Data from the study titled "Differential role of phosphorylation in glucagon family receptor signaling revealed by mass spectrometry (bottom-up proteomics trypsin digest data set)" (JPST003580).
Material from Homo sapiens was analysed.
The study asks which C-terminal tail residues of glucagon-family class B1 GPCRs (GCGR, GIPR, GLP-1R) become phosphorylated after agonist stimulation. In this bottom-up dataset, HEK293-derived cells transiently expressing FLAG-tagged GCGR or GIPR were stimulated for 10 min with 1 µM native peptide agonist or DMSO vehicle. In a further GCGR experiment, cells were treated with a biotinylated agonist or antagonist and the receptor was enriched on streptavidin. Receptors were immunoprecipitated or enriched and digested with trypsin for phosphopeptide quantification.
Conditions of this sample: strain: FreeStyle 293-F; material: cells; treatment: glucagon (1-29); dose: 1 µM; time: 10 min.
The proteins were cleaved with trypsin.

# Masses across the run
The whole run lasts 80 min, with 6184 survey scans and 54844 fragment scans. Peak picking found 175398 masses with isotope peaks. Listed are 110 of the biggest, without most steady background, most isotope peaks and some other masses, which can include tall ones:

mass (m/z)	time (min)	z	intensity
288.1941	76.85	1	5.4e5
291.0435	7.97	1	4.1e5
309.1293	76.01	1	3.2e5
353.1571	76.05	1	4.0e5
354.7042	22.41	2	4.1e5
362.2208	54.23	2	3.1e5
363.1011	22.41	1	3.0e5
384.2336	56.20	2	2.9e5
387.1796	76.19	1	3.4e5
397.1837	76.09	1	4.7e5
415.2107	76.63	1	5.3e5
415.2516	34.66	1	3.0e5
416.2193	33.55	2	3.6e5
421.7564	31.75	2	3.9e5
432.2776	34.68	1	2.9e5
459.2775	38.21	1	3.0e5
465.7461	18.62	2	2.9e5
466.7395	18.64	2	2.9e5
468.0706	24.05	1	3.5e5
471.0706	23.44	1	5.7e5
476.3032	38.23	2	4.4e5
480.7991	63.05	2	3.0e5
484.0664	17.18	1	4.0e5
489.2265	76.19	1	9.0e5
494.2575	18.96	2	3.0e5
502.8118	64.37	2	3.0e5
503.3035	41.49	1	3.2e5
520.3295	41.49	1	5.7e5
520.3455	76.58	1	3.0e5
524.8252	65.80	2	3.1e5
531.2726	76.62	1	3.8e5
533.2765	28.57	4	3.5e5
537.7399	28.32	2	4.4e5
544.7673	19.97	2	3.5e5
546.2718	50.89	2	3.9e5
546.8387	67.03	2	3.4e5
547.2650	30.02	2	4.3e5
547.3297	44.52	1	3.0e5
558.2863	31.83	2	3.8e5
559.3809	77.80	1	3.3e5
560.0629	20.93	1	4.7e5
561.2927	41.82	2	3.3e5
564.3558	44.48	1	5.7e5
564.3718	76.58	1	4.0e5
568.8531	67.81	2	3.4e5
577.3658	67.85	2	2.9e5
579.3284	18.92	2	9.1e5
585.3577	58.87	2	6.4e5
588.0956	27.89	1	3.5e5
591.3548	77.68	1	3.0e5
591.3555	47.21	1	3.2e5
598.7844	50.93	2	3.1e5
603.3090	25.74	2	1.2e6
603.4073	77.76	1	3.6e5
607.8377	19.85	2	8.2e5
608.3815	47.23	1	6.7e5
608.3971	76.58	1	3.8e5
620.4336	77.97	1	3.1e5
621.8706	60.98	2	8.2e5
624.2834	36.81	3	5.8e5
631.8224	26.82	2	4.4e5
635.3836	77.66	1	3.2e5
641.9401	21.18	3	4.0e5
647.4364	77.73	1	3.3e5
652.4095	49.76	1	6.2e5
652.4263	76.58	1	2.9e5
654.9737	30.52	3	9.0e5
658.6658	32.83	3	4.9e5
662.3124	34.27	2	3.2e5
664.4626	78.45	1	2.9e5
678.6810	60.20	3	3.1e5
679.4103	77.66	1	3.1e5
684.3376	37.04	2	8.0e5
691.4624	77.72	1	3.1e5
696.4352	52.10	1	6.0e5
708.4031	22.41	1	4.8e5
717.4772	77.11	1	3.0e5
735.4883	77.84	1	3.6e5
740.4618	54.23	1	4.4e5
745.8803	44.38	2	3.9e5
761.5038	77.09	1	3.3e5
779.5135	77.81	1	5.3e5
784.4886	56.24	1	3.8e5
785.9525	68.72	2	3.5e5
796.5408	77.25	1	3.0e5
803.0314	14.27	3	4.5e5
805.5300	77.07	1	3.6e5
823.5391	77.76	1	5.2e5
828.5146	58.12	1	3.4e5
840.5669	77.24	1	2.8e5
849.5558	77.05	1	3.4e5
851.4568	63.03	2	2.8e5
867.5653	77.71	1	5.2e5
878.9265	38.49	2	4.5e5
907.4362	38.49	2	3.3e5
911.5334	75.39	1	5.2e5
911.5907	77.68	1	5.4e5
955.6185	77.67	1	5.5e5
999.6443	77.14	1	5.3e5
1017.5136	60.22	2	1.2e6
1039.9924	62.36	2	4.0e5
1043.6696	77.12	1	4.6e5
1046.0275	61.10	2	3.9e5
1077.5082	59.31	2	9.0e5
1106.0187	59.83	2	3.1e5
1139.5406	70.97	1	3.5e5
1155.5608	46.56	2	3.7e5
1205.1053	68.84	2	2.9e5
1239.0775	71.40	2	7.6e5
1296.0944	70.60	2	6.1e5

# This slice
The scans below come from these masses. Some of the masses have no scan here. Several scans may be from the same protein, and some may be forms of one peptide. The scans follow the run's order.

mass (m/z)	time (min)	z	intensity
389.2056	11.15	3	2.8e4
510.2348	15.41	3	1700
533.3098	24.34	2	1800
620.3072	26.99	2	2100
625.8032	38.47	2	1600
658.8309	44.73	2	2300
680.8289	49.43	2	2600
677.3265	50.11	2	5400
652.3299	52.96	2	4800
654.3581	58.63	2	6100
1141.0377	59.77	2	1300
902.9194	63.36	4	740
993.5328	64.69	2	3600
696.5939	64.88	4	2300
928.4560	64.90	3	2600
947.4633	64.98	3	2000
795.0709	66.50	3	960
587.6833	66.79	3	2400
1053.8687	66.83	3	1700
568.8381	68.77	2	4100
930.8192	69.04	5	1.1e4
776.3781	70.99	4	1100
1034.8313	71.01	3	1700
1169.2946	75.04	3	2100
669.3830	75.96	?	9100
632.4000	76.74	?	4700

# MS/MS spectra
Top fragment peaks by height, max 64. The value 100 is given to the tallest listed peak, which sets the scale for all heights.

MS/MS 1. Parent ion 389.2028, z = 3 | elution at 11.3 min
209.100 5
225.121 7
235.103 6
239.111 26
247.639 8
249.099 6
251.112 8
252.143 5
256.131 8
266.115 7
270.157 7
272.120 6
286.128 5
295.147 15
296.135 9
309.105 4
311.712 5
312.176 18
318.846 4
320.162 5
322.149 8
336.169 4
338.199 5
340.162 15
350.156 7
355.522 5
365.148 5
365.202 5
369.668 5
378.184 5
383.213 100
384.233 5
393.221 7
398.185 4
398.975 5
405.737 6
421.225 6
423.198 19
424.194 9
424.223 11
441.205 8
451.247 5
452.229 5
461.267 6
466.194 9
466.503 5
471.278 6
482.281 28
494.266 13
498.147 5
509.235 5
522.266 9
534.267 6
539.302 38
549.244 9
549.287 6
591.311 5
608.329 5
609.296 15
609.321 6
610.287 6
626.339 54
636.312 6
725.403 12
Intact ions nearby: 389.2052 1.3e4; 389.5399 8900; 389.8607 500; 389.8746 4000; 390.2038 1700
Assignment: QPQSWRAHR - fairly high, 95%
Fragment matches:
270.157 y4++
295.147 y2-NH3
312.176 y2
336.169 b3-H2O
365.202 y3-H2O
383.213 y3
423.198 b4-H2O
441.205 b4
539.302 y4
725.403 y5

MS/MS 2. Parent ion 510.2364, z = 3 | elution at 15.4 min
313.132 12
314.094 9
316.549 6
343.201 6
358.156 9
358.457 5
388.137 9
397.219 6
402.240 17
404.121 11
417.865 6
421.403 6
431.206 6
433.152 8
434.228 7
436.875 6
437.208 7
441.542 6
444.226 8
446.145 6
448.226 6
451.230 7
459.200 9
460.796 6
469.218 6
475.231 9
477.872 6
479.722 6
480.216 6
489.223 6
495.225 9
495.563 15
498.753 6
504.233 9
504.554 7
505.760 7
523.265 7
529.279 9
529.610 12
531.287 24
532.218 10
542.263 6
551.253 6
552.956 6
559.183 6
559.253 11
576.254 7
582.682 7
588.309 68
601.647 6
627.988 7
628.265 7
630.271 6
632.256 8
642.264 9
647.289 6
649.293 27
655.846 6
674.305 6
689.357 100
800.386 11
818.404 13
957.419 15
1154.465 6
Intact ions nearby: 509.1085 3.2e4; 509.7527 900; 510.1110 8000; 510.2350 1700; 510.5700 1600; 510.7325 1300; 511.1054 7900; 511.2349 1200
Assignment: (cam)-YHTINGHNC(cam)EVK - very low, 35% / something unlisted - medium, 65%
Fragment matches:
358.156 b2
431.206 a3
436.875 y11+++
437.208 y11+++ isotope
459.200 b3
489.223 b8-NH3++
504.233 prec-H2O+++
504.554 prec-NH3+++
642.264 b10++
649.293 y5
957.419 y8
1154.465 b9

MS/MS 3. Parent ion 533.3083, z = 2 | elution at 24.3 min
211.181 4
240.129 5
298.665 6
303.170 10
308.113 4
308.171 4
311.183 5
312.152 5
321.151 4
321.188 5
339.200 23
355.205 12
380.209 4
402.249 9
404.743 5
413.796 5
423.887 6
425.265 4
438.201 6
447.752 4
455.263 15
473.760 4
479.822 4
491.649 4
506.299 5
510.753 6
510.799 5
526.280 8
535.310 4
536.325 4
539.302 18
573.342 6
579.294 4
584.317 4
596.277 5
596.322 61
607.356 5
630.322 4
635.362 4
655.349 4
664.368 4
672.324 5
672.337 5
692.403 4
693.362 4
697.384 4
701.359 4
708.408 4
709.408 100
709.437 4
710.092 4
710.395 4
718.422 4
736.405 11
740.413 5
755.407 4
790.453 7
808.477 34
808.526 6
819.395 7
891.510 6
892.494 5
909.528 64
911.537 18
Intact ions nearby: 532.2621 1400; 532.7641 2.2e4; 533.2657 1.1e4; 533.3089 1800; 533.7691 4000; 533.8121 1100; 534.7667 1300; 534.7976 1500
Assignment: (cam)-VTVLGHVQR - fairly high, 85% / something unlisted - very low, 15%
Fragment matches:
298.665 y5++
308.171 internal LGH
339.200 b3-H2O
355.205 y6++
402.249 y3
404.743 y7++
455.263 y8++
539.302 y4
579.294 y5-NH3
596.322 y5
664.368 b6
709.408 y6
808.477 y7
891.510 b8
892.494 y8-NH3
909.528 y8

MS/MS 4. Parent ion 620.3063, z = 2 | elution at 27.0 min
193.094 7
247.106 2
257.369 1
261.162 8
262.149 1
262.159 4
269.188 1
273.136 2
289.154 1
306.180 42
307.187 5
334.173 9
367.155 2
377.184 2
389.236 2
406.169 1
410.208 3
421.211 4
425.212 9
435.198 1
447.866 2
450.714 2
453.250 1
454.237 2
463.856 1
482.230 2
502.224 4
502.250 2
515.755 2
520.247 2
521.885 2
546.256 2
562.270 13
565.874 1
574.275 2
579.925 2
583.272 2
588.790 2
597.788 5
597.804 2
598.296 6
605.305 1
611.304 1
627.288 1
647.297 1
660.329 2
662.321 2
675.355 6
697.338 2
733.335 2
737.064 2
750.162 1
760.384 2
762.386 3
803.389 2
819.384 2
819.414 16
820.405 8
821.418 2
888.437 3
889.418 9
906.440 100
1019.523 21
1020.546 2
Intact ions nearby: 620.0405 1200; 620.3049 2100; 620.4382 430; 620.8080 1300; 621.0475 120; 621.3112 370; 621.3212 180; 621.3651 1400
Assignment: (cam)-YISGSIHYSR - fairly high, 85% / something unlisted - very low, 15%
Fragment matches:
193.094 a1
262.149 y2
306.180 a2
334.173 b2
410.208 y7++
421.211 b3
425.212 y3
562.270 y4
611.304 prec-H2O++
660.329 b6-H2O
675.355 y5
762.386 y6
819.414 y7
888.437 y8-H2O
889.418 y8-NH3
906.440 y8
1019.523 y9

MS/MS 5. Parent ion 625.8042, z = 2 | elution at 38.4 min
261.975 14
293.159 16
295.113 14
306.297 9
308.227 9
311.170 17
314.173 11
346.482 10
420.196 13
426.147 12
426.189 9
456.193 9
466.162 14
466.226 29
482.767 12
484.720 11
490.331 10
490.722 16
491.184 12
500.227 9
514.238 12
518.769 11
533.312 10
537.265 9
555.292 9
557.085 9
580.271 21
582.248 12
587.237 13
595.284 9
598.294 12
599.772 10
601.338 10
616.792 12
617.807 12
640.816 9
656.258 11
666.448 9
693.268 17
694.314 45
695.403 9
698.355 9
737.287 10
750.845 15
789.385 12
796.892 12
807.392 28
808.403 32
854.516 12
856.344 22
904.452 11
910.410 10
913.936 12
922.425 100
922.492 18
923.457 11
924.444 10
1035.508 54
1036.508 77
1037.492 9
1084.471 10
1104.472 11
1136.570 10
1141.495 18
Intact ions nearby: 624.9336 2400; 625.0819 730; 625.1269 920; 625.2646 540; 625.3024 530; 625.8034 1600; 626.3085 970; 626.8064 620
Assignment: NTIDINNFDGK - high, 99%
Fragment matches:
311.170 b3-H2O
466.226 y4
491.184 internal NNFD
580.271 y5
616.792 prec-H2O++
694.314 y6
789.385 y7-H2O
807.392 y7
922.425 y8
1035.508 y9

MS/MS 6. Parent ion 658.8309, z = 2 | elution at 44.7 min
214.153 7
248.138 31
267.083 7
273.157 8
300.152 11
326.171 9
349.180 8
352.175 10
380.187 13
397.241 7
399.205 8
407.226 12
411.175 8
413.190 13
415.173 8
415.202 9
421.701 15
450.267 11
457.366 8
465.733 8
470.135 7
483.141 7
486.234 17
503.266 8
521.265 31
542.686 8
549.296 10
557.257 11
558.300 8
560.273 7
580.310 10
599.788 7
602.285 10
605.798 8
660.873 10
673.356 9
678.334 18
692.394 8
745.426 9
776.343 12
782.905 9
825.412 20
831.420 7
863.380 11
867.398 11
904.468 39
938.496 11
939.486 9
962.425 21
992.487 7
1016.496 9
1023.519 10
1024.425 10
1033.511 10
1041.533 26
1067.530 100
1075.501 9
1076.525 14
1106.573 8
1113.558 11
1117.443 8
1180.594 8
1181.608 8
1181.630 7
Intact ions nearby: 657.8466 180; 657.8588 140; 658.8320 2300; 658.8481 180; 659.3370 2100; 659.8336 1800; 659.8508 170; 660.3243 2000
Assignment: (cam)-AFHPDLEFVGK - medium, 70% / something unlisted - very low, 30%
Fragment matches:
248.138 a2
326.171 internal PDL
413.190 b3
450.267 y4
521.265 y9++
692.394 y6
867.398 b7
904.468 y8
1023.519 y9-H2O
1041.533 y9

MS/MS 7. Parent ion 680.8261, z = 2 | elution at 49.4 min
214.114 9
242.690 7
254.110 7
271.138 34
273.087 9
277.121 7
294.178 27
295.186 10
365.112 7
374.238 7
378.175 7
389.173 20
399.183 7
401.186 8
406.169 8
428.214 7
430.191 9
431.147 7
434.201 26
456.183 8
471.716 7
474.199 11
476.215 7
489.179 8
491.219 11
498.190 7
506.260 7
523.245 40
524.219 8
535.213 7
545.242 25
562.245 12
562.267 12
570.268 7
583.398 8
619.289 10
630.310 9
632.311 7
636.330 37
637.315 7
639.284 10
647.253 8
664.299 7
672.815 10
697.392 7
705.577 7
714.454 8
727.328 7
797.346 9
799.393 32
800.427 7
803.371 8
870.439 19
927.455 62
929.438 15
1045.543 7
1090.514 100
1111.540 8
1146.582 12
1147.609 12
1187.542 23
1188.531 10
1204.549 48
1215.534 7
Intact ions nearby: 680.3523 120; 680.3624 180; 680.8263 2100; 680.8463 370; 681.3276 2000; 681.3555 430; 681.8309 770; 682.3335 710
Assignment: (cam)-VNYGAYINDFK - fairly high, 85% / something unlisted - very low, 15%
Fragment matches:
254.110 b2-NH3
271.138 b2
294.178 y2
406.169 internal NYGA
434.201 b3
474.199 b4-NH3
491.219 b4
523.245 y4
545.242 b5-NH3
562.267 b5
636.330 y5
799.393 y6
870.439 y7
927.455 y8
1090.514 y9
1187.542 y10-NH3
1204.549 y10

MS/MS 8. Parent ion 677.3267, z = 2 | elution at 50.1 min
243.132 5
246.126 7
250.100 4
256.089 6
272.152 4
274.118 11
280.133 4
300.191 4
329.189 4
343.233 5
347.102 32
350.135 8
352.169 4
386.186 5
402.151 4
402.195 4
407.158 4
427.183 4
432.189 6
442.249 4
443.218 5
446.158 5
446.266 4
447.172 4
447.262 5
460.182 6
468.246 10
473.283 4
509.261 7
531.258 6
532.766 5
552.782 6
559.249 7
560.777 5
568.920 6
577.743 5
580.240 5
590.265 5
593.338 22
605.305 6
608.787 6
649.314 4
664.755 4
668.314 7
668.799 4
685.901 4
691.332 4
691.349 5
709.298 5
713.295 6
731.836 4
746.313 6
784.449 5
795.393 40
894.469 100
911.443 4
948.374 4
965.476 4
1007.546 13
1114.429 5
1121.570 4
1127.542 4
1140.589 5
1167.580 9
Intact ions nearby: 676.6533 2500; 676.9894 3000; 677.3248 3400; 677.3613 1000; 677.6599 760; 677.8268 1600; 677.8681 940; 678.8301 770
Assignment: GEC(cam)IVSDFTIGR - high, 99%
Fragment matches:
246.126 internal C(cam)I-CO
274.118 internal C(cam)I
300.191 internal IVS
347.102 b3
350.135 internal SDF
432.189 a4
446.266 y4
460.182 b4
531.258 a5
559.249 b5
593.338 y5
668.314 prec-H2O++
668.799 prec-NH3++
691.349 y6-NH3
795.393 y7
894.469 y8
1007.546 y9
1167.580 y10

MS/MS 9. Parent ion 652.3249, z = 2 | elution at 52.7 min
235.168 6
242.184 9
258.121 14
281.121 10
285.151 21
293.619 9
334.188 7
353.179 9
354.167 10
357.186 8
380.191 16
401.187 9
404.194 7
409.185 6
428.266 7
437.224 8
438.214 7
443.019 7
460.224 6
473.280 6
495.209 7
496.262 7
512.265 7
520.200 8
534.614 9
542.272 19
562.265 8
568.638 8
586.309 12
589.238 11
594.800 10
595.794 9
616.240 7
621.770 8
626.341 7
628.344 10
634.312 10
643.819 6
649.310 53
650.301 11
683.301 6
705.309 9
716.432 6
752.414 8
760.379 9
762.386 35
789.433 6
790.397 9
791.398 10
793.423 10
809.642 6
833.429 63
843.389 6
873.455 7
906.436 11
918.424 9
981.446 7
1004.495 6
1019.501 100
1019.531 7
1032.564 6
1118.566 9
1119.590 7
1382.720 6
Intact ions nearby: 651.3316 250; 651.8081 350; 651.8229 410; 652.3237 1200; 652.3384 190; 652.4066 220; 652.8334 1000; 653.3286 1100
Assignment: NAVWALSNLC(cam)R - high, 99%
Fragment matches:
258.121 internal WA
285.151 b3
542.272 b5
562.265 y4
586.309 y10-H2O++
643.819 prec-NH3++
649.310 y5
762.386 y6
833.429 y7
1019.501 y8
1118.566 y9

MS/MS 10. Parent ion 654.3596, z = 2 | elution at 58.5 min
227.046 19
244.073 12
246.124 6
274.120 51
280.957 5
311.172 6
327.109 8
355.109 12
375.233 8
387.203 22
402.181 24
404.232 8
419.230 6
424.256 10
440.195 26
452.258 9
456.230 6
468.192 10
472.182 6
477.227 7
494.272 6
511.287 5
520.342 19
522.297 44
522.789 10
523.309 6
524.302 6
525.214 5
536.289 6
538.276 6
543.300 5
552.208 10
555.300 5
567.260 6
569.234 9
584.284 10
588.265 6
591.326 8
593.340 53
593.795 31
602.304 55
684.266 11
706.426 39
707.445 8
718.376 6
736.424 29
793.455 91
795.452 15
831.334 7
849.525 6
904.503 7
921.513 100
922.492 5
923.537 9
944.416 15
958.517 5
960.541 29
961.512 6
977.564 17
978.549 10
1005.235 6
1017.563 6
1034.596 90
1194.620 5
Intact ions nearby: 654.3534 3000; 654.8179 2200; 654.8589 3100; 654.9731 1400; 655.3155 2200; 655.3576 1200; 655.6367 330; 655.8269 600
Assignment: LC(cam)LQSIAFISR - high, 99%
Fragment matches:
246.124 a2
274.120 b2
375.233 y3
387.203 b3
402.181 internal C(cam)LQ
419.230 internal SIAF
452.258 y8-H2O++
522.297 y4
584.284 b5-H2O
593.340 y5
602.304 b5
706.426 y6
793.455 y7
904.503 y8-NH3
921.513 y8
1017.563 y9-NH3
1034.596 y9
1194.620 y10

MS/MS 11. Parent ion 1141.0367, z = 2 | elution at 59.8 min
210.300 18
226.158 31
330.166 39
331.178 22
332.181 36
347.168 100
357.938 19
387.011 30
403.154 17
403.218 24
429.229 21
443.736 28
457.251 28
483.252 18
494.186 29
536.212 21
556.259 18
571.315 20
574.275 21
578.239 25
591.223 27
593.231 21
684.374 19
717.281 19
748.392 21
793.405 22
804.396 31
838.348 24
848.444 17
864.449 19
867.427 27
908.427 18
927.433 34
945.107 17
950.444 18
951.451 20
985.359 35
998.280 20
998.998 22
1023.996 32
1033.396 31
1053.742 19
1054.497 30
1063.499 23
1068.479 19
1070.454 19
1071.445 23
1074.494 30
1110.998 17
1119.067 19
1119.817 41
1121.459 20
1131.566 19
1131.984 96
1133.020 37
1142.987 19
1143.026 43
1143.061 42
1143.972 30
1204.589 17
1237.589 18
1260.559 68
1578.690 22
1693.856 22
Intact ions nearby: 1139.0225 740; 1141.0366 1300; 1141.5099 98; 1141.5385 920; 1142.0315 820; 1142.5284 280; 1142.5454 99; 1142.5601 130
Assignment: (cam)-VPEPEALDLPDDLNLDSEDK - very low, 35% / something unlisted - medium, 65%
Fragment matches:
226.158 a2
593.231 y5
793.405 b7
908.427 b8
1054.497 y19-NH3++
1260.559 y11

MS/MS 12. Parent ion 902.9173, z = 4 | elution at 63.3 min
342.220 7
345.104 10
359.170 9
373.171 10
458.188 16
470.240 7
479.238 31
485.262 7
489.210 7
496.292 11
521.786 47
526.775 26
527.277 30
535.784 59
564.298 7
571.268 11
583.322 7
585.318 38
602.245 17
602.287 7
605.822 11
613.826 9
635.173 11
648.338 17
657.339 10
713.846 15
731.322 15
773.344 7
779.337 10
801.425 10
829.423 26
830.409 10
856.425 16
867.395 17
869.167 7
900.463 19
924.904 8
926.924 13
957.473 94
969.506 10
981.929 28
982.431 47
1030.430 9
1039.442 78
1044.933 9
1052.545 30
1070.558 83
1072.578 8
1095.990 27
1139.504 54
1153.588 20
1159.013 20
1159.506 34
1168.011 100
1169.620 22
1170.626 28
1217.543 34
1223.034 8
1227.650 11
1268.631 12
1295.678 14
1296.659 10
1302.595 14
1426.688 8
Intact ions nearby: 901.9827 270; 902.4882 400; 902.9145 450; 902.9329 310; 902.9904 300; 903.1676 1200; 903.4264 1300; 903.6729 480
Assignment: unidentified

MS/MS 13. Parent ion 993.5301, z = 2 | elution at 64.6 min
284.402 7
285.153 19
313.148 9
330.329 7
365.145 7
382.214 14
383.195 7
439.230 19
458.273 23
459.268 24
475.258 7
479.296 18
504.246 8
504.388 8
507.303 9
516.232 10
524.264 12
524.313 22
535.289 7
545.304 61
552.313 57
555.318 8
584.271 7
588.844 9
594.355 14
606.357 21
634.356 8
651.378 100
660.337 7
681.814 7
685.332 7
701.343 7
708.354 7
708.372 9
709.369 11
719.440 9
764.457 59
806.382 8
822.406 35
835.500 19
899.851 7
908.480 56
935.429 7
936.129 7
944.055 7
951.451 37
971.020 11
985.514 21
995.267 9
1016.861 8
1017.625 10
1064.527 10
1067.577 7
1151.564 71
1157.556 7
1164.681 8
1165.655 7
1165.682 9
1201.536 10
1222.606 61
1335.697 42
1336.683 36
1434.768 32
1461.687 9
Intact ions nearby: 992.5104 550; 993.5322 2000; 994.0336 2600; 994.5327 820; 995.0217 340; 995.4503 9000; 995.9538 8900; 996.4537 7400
Assignment: (cam)-LPNGLVIASLENYSPVSR - fairly high, 90%
Fragment matches:
285.153 internal NGL
365.145 internal NYS
382.214 b3
439.230 b4
458.273 y4
524.264 y9-NH3++
535.289 b5-NH3
545.304 y5
552.313 b5
634.356 b6-NH3
651.378 b6
708.372 y6
709.369 y13-NH3++
764.457 b7
822.406 y7
835.500 b8
908.480 y17++
951.451 y8
1017.625 b10-H2O
1064.527 y9
1151.564 y10
1164.681 b11
1165.682 b11 isotope
1222.606 y11
1335.697 y12
1434.768 y13

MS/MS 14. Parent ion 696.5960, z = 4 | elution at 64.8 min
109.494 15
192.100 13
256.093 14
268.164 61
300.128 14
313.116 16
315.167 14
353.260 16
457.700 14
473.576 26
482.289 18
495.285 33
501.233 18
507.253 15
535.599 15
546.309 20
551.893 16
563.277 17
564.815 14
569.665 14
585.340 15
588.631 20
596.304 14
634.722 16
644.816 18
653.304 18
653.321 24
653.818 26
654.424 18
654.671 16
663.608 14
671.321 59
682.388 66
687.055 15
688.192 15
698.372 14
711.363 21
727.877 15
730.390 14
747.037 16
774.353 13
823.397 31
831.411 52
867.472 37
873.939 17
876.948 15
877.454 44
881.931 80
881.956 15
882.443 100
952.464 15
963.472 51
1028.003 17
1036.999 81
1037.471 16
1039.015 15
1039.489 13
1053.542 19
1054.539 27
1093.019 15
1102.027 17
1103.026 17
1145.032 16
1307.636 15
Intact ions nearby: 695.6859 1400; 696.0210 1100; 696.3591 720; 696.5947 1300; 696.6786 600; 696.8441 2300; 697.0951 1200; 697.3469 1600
Assignment: GPLINSEFYTGWLDHWGQPHSTIK - high, 99%
Fragment matches:
268.164 b3
315.167 internal INS
473.576 y12+++
495.285 b5
535.599 y13+++
585.340 y5
644.816 y11-NH3++
653.321 y11++
653.818 y11++ isotope
682.388 y6
711.363 b7
831.411 y14++
867.472 y8
881.931 y15++
963.472 y16++
1028.003 y17-H2O++
1036.999 y17++
1053.542 y9
1093.019 y18-NH3++
1145.032 y19++

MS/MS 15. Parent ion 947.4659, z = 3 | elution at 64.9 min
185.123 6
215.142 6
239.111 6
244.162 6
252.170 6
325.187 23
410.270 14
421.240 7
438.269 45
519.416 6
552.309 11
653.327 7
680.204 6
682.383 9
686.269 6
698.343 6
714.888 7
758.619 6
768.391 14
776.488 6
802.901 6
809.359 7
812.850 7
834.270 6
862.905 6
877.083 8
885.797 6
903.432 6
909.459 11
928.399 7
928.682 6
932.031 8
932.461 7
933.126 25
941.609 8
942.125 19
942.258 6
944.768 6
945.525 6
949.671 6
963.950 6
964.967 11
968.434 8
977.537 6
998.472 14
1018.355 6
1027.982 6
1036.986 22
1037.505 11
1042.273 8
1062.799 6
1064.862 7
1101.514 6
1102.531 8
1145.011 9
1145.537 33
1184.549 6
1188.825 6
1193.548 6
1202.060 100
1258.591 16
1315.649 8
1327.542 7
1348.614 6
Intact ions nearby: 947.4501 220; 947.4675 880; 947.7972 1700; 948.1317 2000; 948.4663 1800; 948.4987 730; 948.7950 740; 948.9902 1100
Assignment: (cam)-GPLINSEFYTGWLDHWGQPHSTIK - low, 40% / something unlisted - low, 60%
Fragment matches:
325.187 b3
438.269 b4
552.309 b5
653.327 y11++
682.383 y6
768.391 b7
802.901 y13++
1027.982 y17-H2O++
1036.986 y17++
1101.514 y18++
1145.011 y19++
1193.548 y20-NH3++
1202.060 y20++
1258.591 y21++

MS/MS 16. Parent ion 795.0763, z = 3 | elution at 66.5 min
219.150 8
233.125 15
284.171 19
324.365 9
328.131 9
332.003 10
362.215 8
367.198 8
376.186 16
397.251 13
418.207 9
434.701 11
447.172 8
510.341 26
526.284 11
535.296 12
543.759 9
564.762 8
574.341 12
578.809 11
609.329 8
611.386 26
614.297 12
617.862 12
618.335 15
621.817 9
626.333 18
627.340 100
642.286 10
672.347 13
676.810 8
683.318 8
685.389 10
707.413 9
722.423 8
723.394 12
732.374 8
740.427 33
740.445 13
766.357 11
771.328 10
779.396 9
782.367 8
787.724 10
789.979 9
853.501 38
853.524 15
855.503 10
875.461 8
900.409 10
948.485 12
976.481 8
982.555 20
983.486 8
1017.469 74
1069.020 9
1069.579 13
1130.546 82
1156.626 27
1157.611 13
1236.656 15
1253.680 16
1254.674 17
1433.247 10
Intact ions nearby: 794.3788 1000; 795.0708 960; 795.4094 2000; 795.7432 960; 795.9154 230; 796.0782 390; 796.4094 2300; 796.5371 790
Assignment: FVELHFDELPSSELETILHK - high, 99%
Fragment matches:
219.150 a2
284.171 y2
376.186 b3
397.251 y3
510.341 y4
526.284 y9-H2O++
535.296 y9++
578.809 y10++
611.386 y5
614.297 b10++
618.335 y11-H2O++
626.333 b5
627.340 y11++
722.423 y6-H2O
723.394 y6-NH3
740.427 y6
853.524 y7
982.555 y8
1017.469 b8
1069.579 y9
1130.546 b9
1156.626 y10
1236.656 y11-NH3
1253.680 y11
1254.674 y11 isotope

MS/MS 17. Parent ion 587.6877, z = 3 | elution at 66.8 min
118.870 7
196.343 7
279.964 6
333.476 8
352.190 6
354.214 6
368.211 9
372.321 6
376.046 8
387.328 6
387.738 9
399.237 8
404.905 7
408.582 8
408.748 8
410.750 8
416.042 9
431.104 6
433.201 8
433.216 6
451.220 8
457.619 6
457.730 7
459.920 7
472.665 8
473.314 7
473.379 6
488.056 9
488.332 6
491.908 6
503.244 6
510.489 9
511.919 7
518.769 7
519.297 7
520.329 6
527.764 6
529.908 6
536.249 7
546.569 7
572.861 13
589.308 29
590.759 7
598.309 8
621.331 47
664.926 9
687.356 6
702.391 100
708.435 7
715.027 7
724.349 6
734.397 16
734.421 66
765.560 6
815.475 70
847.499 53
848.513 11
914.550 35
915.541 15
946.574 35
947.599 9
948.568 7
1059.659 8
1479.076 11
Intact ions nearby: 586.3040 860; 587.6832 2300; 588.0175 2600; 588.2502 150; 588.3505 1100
Assignment: LAHELGLLVILRPGPY - fairly high, 90%
Fragment matches:
433.201 y4
433.216 b4-H2O
589.308 y5
621.331 b6
664.926 b12++
702.391 y6
734.421 b7
815.475 y7
847.499 b8
914.550 y8
946.574 b9
1059.659 b10

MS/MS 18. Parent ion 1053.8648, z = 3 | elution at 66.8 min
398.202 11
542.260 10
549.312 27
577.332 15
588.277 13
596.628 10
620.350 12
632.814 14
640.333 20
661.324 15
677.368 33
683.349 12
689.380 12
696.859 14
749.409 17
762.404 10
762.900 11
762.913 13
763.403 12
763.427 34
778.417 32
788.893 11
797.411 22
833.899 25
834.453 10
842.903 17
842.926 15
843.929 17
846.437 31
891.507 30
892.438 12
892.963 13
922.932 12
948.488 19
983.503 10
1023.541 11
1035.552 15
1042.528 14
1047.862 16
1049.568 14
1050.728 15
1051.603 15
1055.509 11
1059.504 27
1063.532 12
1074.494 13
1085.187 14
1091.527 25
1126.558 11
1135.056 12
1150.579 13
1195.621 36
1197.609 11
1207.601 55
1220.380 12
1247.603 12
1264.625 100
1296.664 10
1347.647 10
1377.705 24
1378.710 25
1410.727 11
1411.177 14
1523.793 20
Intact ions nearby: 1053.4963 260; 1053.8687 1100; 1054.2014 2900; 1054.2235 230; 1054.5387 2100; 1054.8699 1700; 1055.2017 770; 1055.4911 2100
Assignment: (cam)-AAAYNLVQHGITNLC(cam)VIGGDGSLTGANIFR - low, 45% / something unlisted - low, 55%
Fragment matches:
549.312 y4
620.350 y5
632.814 y13++
661.324 b6
677.368 y6
696.859 b13-H2O++
762.404 b14++
762.900 b14++ isotope
763.403 b14++ 2nd isotope
778.417 y7
833.899 b15-NH3++
891.507 y8
948.488 b17++
1035.552 y10
1047.862 prec-H2O+++
1091.527 b21++
1135.056 b22++
1150.579 y11
1195.621 b11
1207.601 y12
1247.603 y13-NH3
1264.625 y13
1296.664 b12
1377.705 y14
1378.710 y14 isotope
1411.177 b28-NH3++
1523.793 b14

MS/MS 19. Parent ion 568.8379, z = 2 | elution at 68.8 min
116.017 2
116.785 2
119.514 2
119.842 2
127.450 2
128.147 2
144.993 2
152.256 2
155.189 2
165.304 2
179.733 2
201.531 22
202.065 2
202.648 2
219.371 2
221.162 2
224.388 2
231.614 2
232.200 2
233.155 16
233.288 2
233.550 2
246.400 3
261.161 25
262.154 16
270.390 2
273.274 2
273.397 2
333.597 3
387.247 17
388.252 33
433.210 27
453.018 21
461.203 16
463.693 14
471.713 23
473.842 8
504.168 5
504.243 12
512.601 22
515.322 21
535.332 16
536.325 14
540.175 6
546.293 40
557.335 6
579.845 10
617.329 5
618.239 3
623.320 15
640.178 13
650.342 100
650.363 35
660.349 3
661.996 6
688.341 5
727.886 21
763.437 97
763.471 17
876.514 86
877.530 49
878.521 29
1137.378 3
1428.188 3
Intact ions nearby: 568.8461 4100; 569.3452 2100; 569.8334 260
Assignment: LFLIDFGLAK - high, 98%
Fragment matches:
261.161 b2
388.252 y4
433.210 internal IDFG
535.332 y5
650.342 y6
763.437 y7
876.514 y8

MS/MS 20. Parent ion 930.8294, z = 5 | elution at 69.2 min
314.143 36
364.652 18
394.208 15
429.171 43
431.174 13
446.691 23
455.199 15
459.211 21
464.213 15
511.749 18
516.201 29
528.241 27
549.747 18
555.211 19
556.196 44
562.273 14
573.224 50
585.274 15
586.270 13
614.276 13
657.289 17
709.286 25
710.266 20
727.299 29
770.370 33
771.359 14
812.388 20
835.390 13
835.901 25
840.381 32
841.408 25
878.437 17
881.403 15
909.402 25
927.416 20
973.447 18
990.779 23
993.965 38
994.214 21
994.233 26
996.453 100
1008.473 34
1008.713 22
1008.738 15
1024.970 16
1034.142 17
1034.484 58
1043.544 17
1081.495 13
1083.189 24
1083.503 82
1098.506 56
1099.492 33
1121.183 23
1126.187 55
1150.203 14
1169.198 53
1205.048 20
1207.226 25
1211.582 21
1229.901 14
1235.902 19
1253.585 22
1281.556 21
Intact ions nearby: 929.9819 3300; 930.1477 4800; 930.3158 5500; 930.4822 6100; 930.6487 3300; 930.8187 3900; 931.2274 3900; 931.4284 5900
Assignment: no peptide assigned

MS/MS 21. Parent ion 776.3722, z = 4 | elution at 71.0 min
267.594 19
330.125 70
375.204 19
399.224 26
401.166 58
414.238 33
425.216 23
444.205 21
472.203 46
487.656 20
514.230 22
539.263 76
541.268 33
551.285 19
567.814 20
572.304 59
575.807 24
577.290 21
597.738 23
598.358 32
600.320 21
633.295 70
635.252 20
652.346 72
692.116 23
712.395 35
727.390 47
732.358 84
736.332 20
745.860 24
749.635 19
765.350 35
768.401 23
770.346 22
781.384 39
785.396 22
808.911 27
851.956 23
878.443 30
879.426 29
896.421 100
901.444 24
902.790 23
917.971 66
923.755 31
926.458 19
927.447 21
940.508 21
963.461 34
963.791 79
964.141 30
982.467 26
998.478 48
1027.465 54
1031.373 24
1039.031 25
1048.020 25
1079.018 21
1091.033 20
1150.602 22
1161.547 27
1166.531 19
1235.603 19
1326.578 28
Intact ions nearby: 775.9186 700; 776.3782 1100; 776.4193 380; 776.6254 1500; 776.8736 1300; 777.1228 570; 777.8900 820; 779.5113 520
Assignment: DVDAAYMNKVELEAKVDALMDEINFMK - fairly high, 90%
Fragment matches:
330.125 b3
375.204 internal INF
399.224 internal VDAL
401.166 b4
425.216 y3
444.205 a5
472.203 b5
514.230 y8++
539.263 y4
652.346 y5
781.384 y6
896.421 y7
901.444 y23+++
963.461 y25+++
963.791 y25+++ isotope
998.478 y17++
1027.465 y8
1039.031 y18-H2O++
1048.020 y18++
1161.547 b21++

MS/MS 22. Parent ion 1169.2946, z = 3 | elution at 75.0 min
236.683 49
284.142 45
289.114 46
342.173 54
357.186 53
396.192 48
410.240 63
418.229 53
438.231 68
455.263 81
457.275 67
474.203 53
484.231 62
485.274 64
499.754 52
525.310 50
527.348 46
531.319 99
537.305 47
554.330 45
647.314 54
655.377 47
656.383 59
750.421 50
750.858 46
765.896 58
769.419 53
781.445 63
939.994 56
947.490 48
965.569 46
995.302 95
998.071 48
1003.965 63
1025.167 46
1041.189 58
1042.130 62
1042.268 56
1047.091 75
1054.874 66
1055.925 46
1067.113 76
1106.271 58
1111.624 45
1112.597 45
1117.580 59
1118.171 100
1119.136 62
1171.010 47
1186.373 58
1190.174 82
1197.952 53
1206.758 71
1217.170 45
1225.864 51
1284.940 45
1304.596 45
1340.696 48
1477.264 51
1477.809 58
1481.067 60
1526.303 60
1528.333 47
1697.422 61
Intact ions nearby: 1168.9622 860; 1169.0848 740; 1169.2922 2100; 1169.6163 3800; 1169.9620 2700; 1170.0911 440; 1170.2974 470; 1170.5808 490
Assignment: AVGNIVTGDDIQTQVILNC(cam)SALQSLLHLLSSPK via the M+1 peak - low, 55% / AVGNIVTGDDIQTQ(deam)VILNC(cam)SALQSLLHLLSSPK - very low, 10% / AVGNIVTGDDIQTQVILN(deam)C(cam)SALQSLLHLLSSPK - very low, 10% / AVGNIVTGDDIQ(deam)TQVILNC(cam)SALQSLLHLLSSPK - very low, 5% / something unlisted - very low, 20%
Fragment matches (first sequence):
342.173 b4
418.229 y4
438.231 b5-NH3
455.263 b5
531.319 y5
537.305 b6-NH3
554.330 b6
655.377 b7
656.383 b7 isotope
781.445 y7
1047.091 y19++
1217.170 y22-NH3++

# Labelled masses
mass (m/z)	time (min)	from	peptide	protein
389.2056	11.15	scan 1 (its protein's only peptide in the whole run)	QPQSWRAHR	ILDR1 (rests on one peptide)
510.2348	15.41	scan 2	(cam)-YHTINGHNC(cam)EVK (only a guess)	HNRNPA3, if the peptide is right
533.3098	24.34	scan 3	(cam)-VTVLGHVQR	PFKL (or a close relative)
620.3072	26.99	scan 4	(cam)-YISGSIHYSR	GLB1
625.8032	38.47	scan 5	NTIDINNFDGK	BTAF1
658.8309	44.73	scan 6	(cam)-AFHPDLEFVGK (uncertain)	FADS2, if the peptide is right
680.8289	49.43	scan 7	(cam)-VNYGAYINDFK	GLB1
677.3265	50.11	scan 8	GEC(cam)IVSDFTIGR	NUP98
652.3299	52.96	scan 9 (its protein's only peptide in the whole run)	NAVWALSNLC(cam)R	KPNA1 (or a close relative) (rests on one peptide)
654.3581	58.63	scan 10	LC(cam)LQSIAFISR	TMEM33
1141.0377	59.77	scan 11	(cam)-VPEPEALDLPDDLNLDSEDK (only a guess)	MDN1, if the peptide is right
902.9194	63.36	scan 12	unknown	-
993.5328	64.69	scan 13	(cam)-LPNGLVIASLENYSPVSR	UQCRC2
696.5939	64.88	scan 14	GPLINSEFYTGWLDHWGQPHSTIK	GLB1
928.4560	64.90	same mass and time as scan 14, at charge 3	GPLINSEFYTGWLDHWGQPHSTIK	GLB1
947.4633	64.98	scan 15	(cam)-GPLINSEFYTGWLDHWGQPHSTIK (only a guess)	GLB1, if the peptide is right
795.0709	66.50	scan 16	FVELHFDELPSSELETILHK	MDN1
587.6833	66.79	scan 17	LAHELGLLVILRPGPY	GLB1
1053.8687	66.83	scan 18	(cam)-AAAYNLVQHGITNLC(cam)VIGGDGSLTGANIFR (only a guess)	PFKL, if the peptide is right
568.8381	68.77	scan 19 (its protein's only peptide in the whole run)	LFLIDFGLAK	CSNK1A1L (or a close relative) (rests on one peptide)
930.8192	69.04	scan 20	unknown	-
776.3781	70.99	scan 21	DVDAAYMNKVELEAKVDALMDEINFMK	KRT5 (or a close relative), a contaminant
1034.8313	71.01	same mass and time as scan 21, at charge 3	DVDAAYMNKVELEAKVDALMDEINFMK	KRT5 (or a close relative), a contaminant
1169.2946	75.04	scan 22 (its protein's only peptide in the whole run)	AVGNIVTGDDIQTQVILNC(cam)SALQSLLHLLSSPK via the M+1 peak (modification uncertain)	KPNA1 (rests on one peptide)
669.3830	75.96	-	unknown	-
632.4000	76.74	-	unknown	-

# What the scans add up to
- Scans 4, 7, 14 and 17: 4 peptides of Beta-galactosidase (GLB1, P16278). These scans cover residues 50-59, 110-125, 262-285 and 483-493 of its 677 residues. Scan 15 may belong here too.
- Scans 9 and 22: 2 peptides of Importin subunit alpha-5 (KPNA1, P52294). These scans cover residues 231-241 and 319-351 of its 538 residues. 1 of the peptides could also come from a close relative.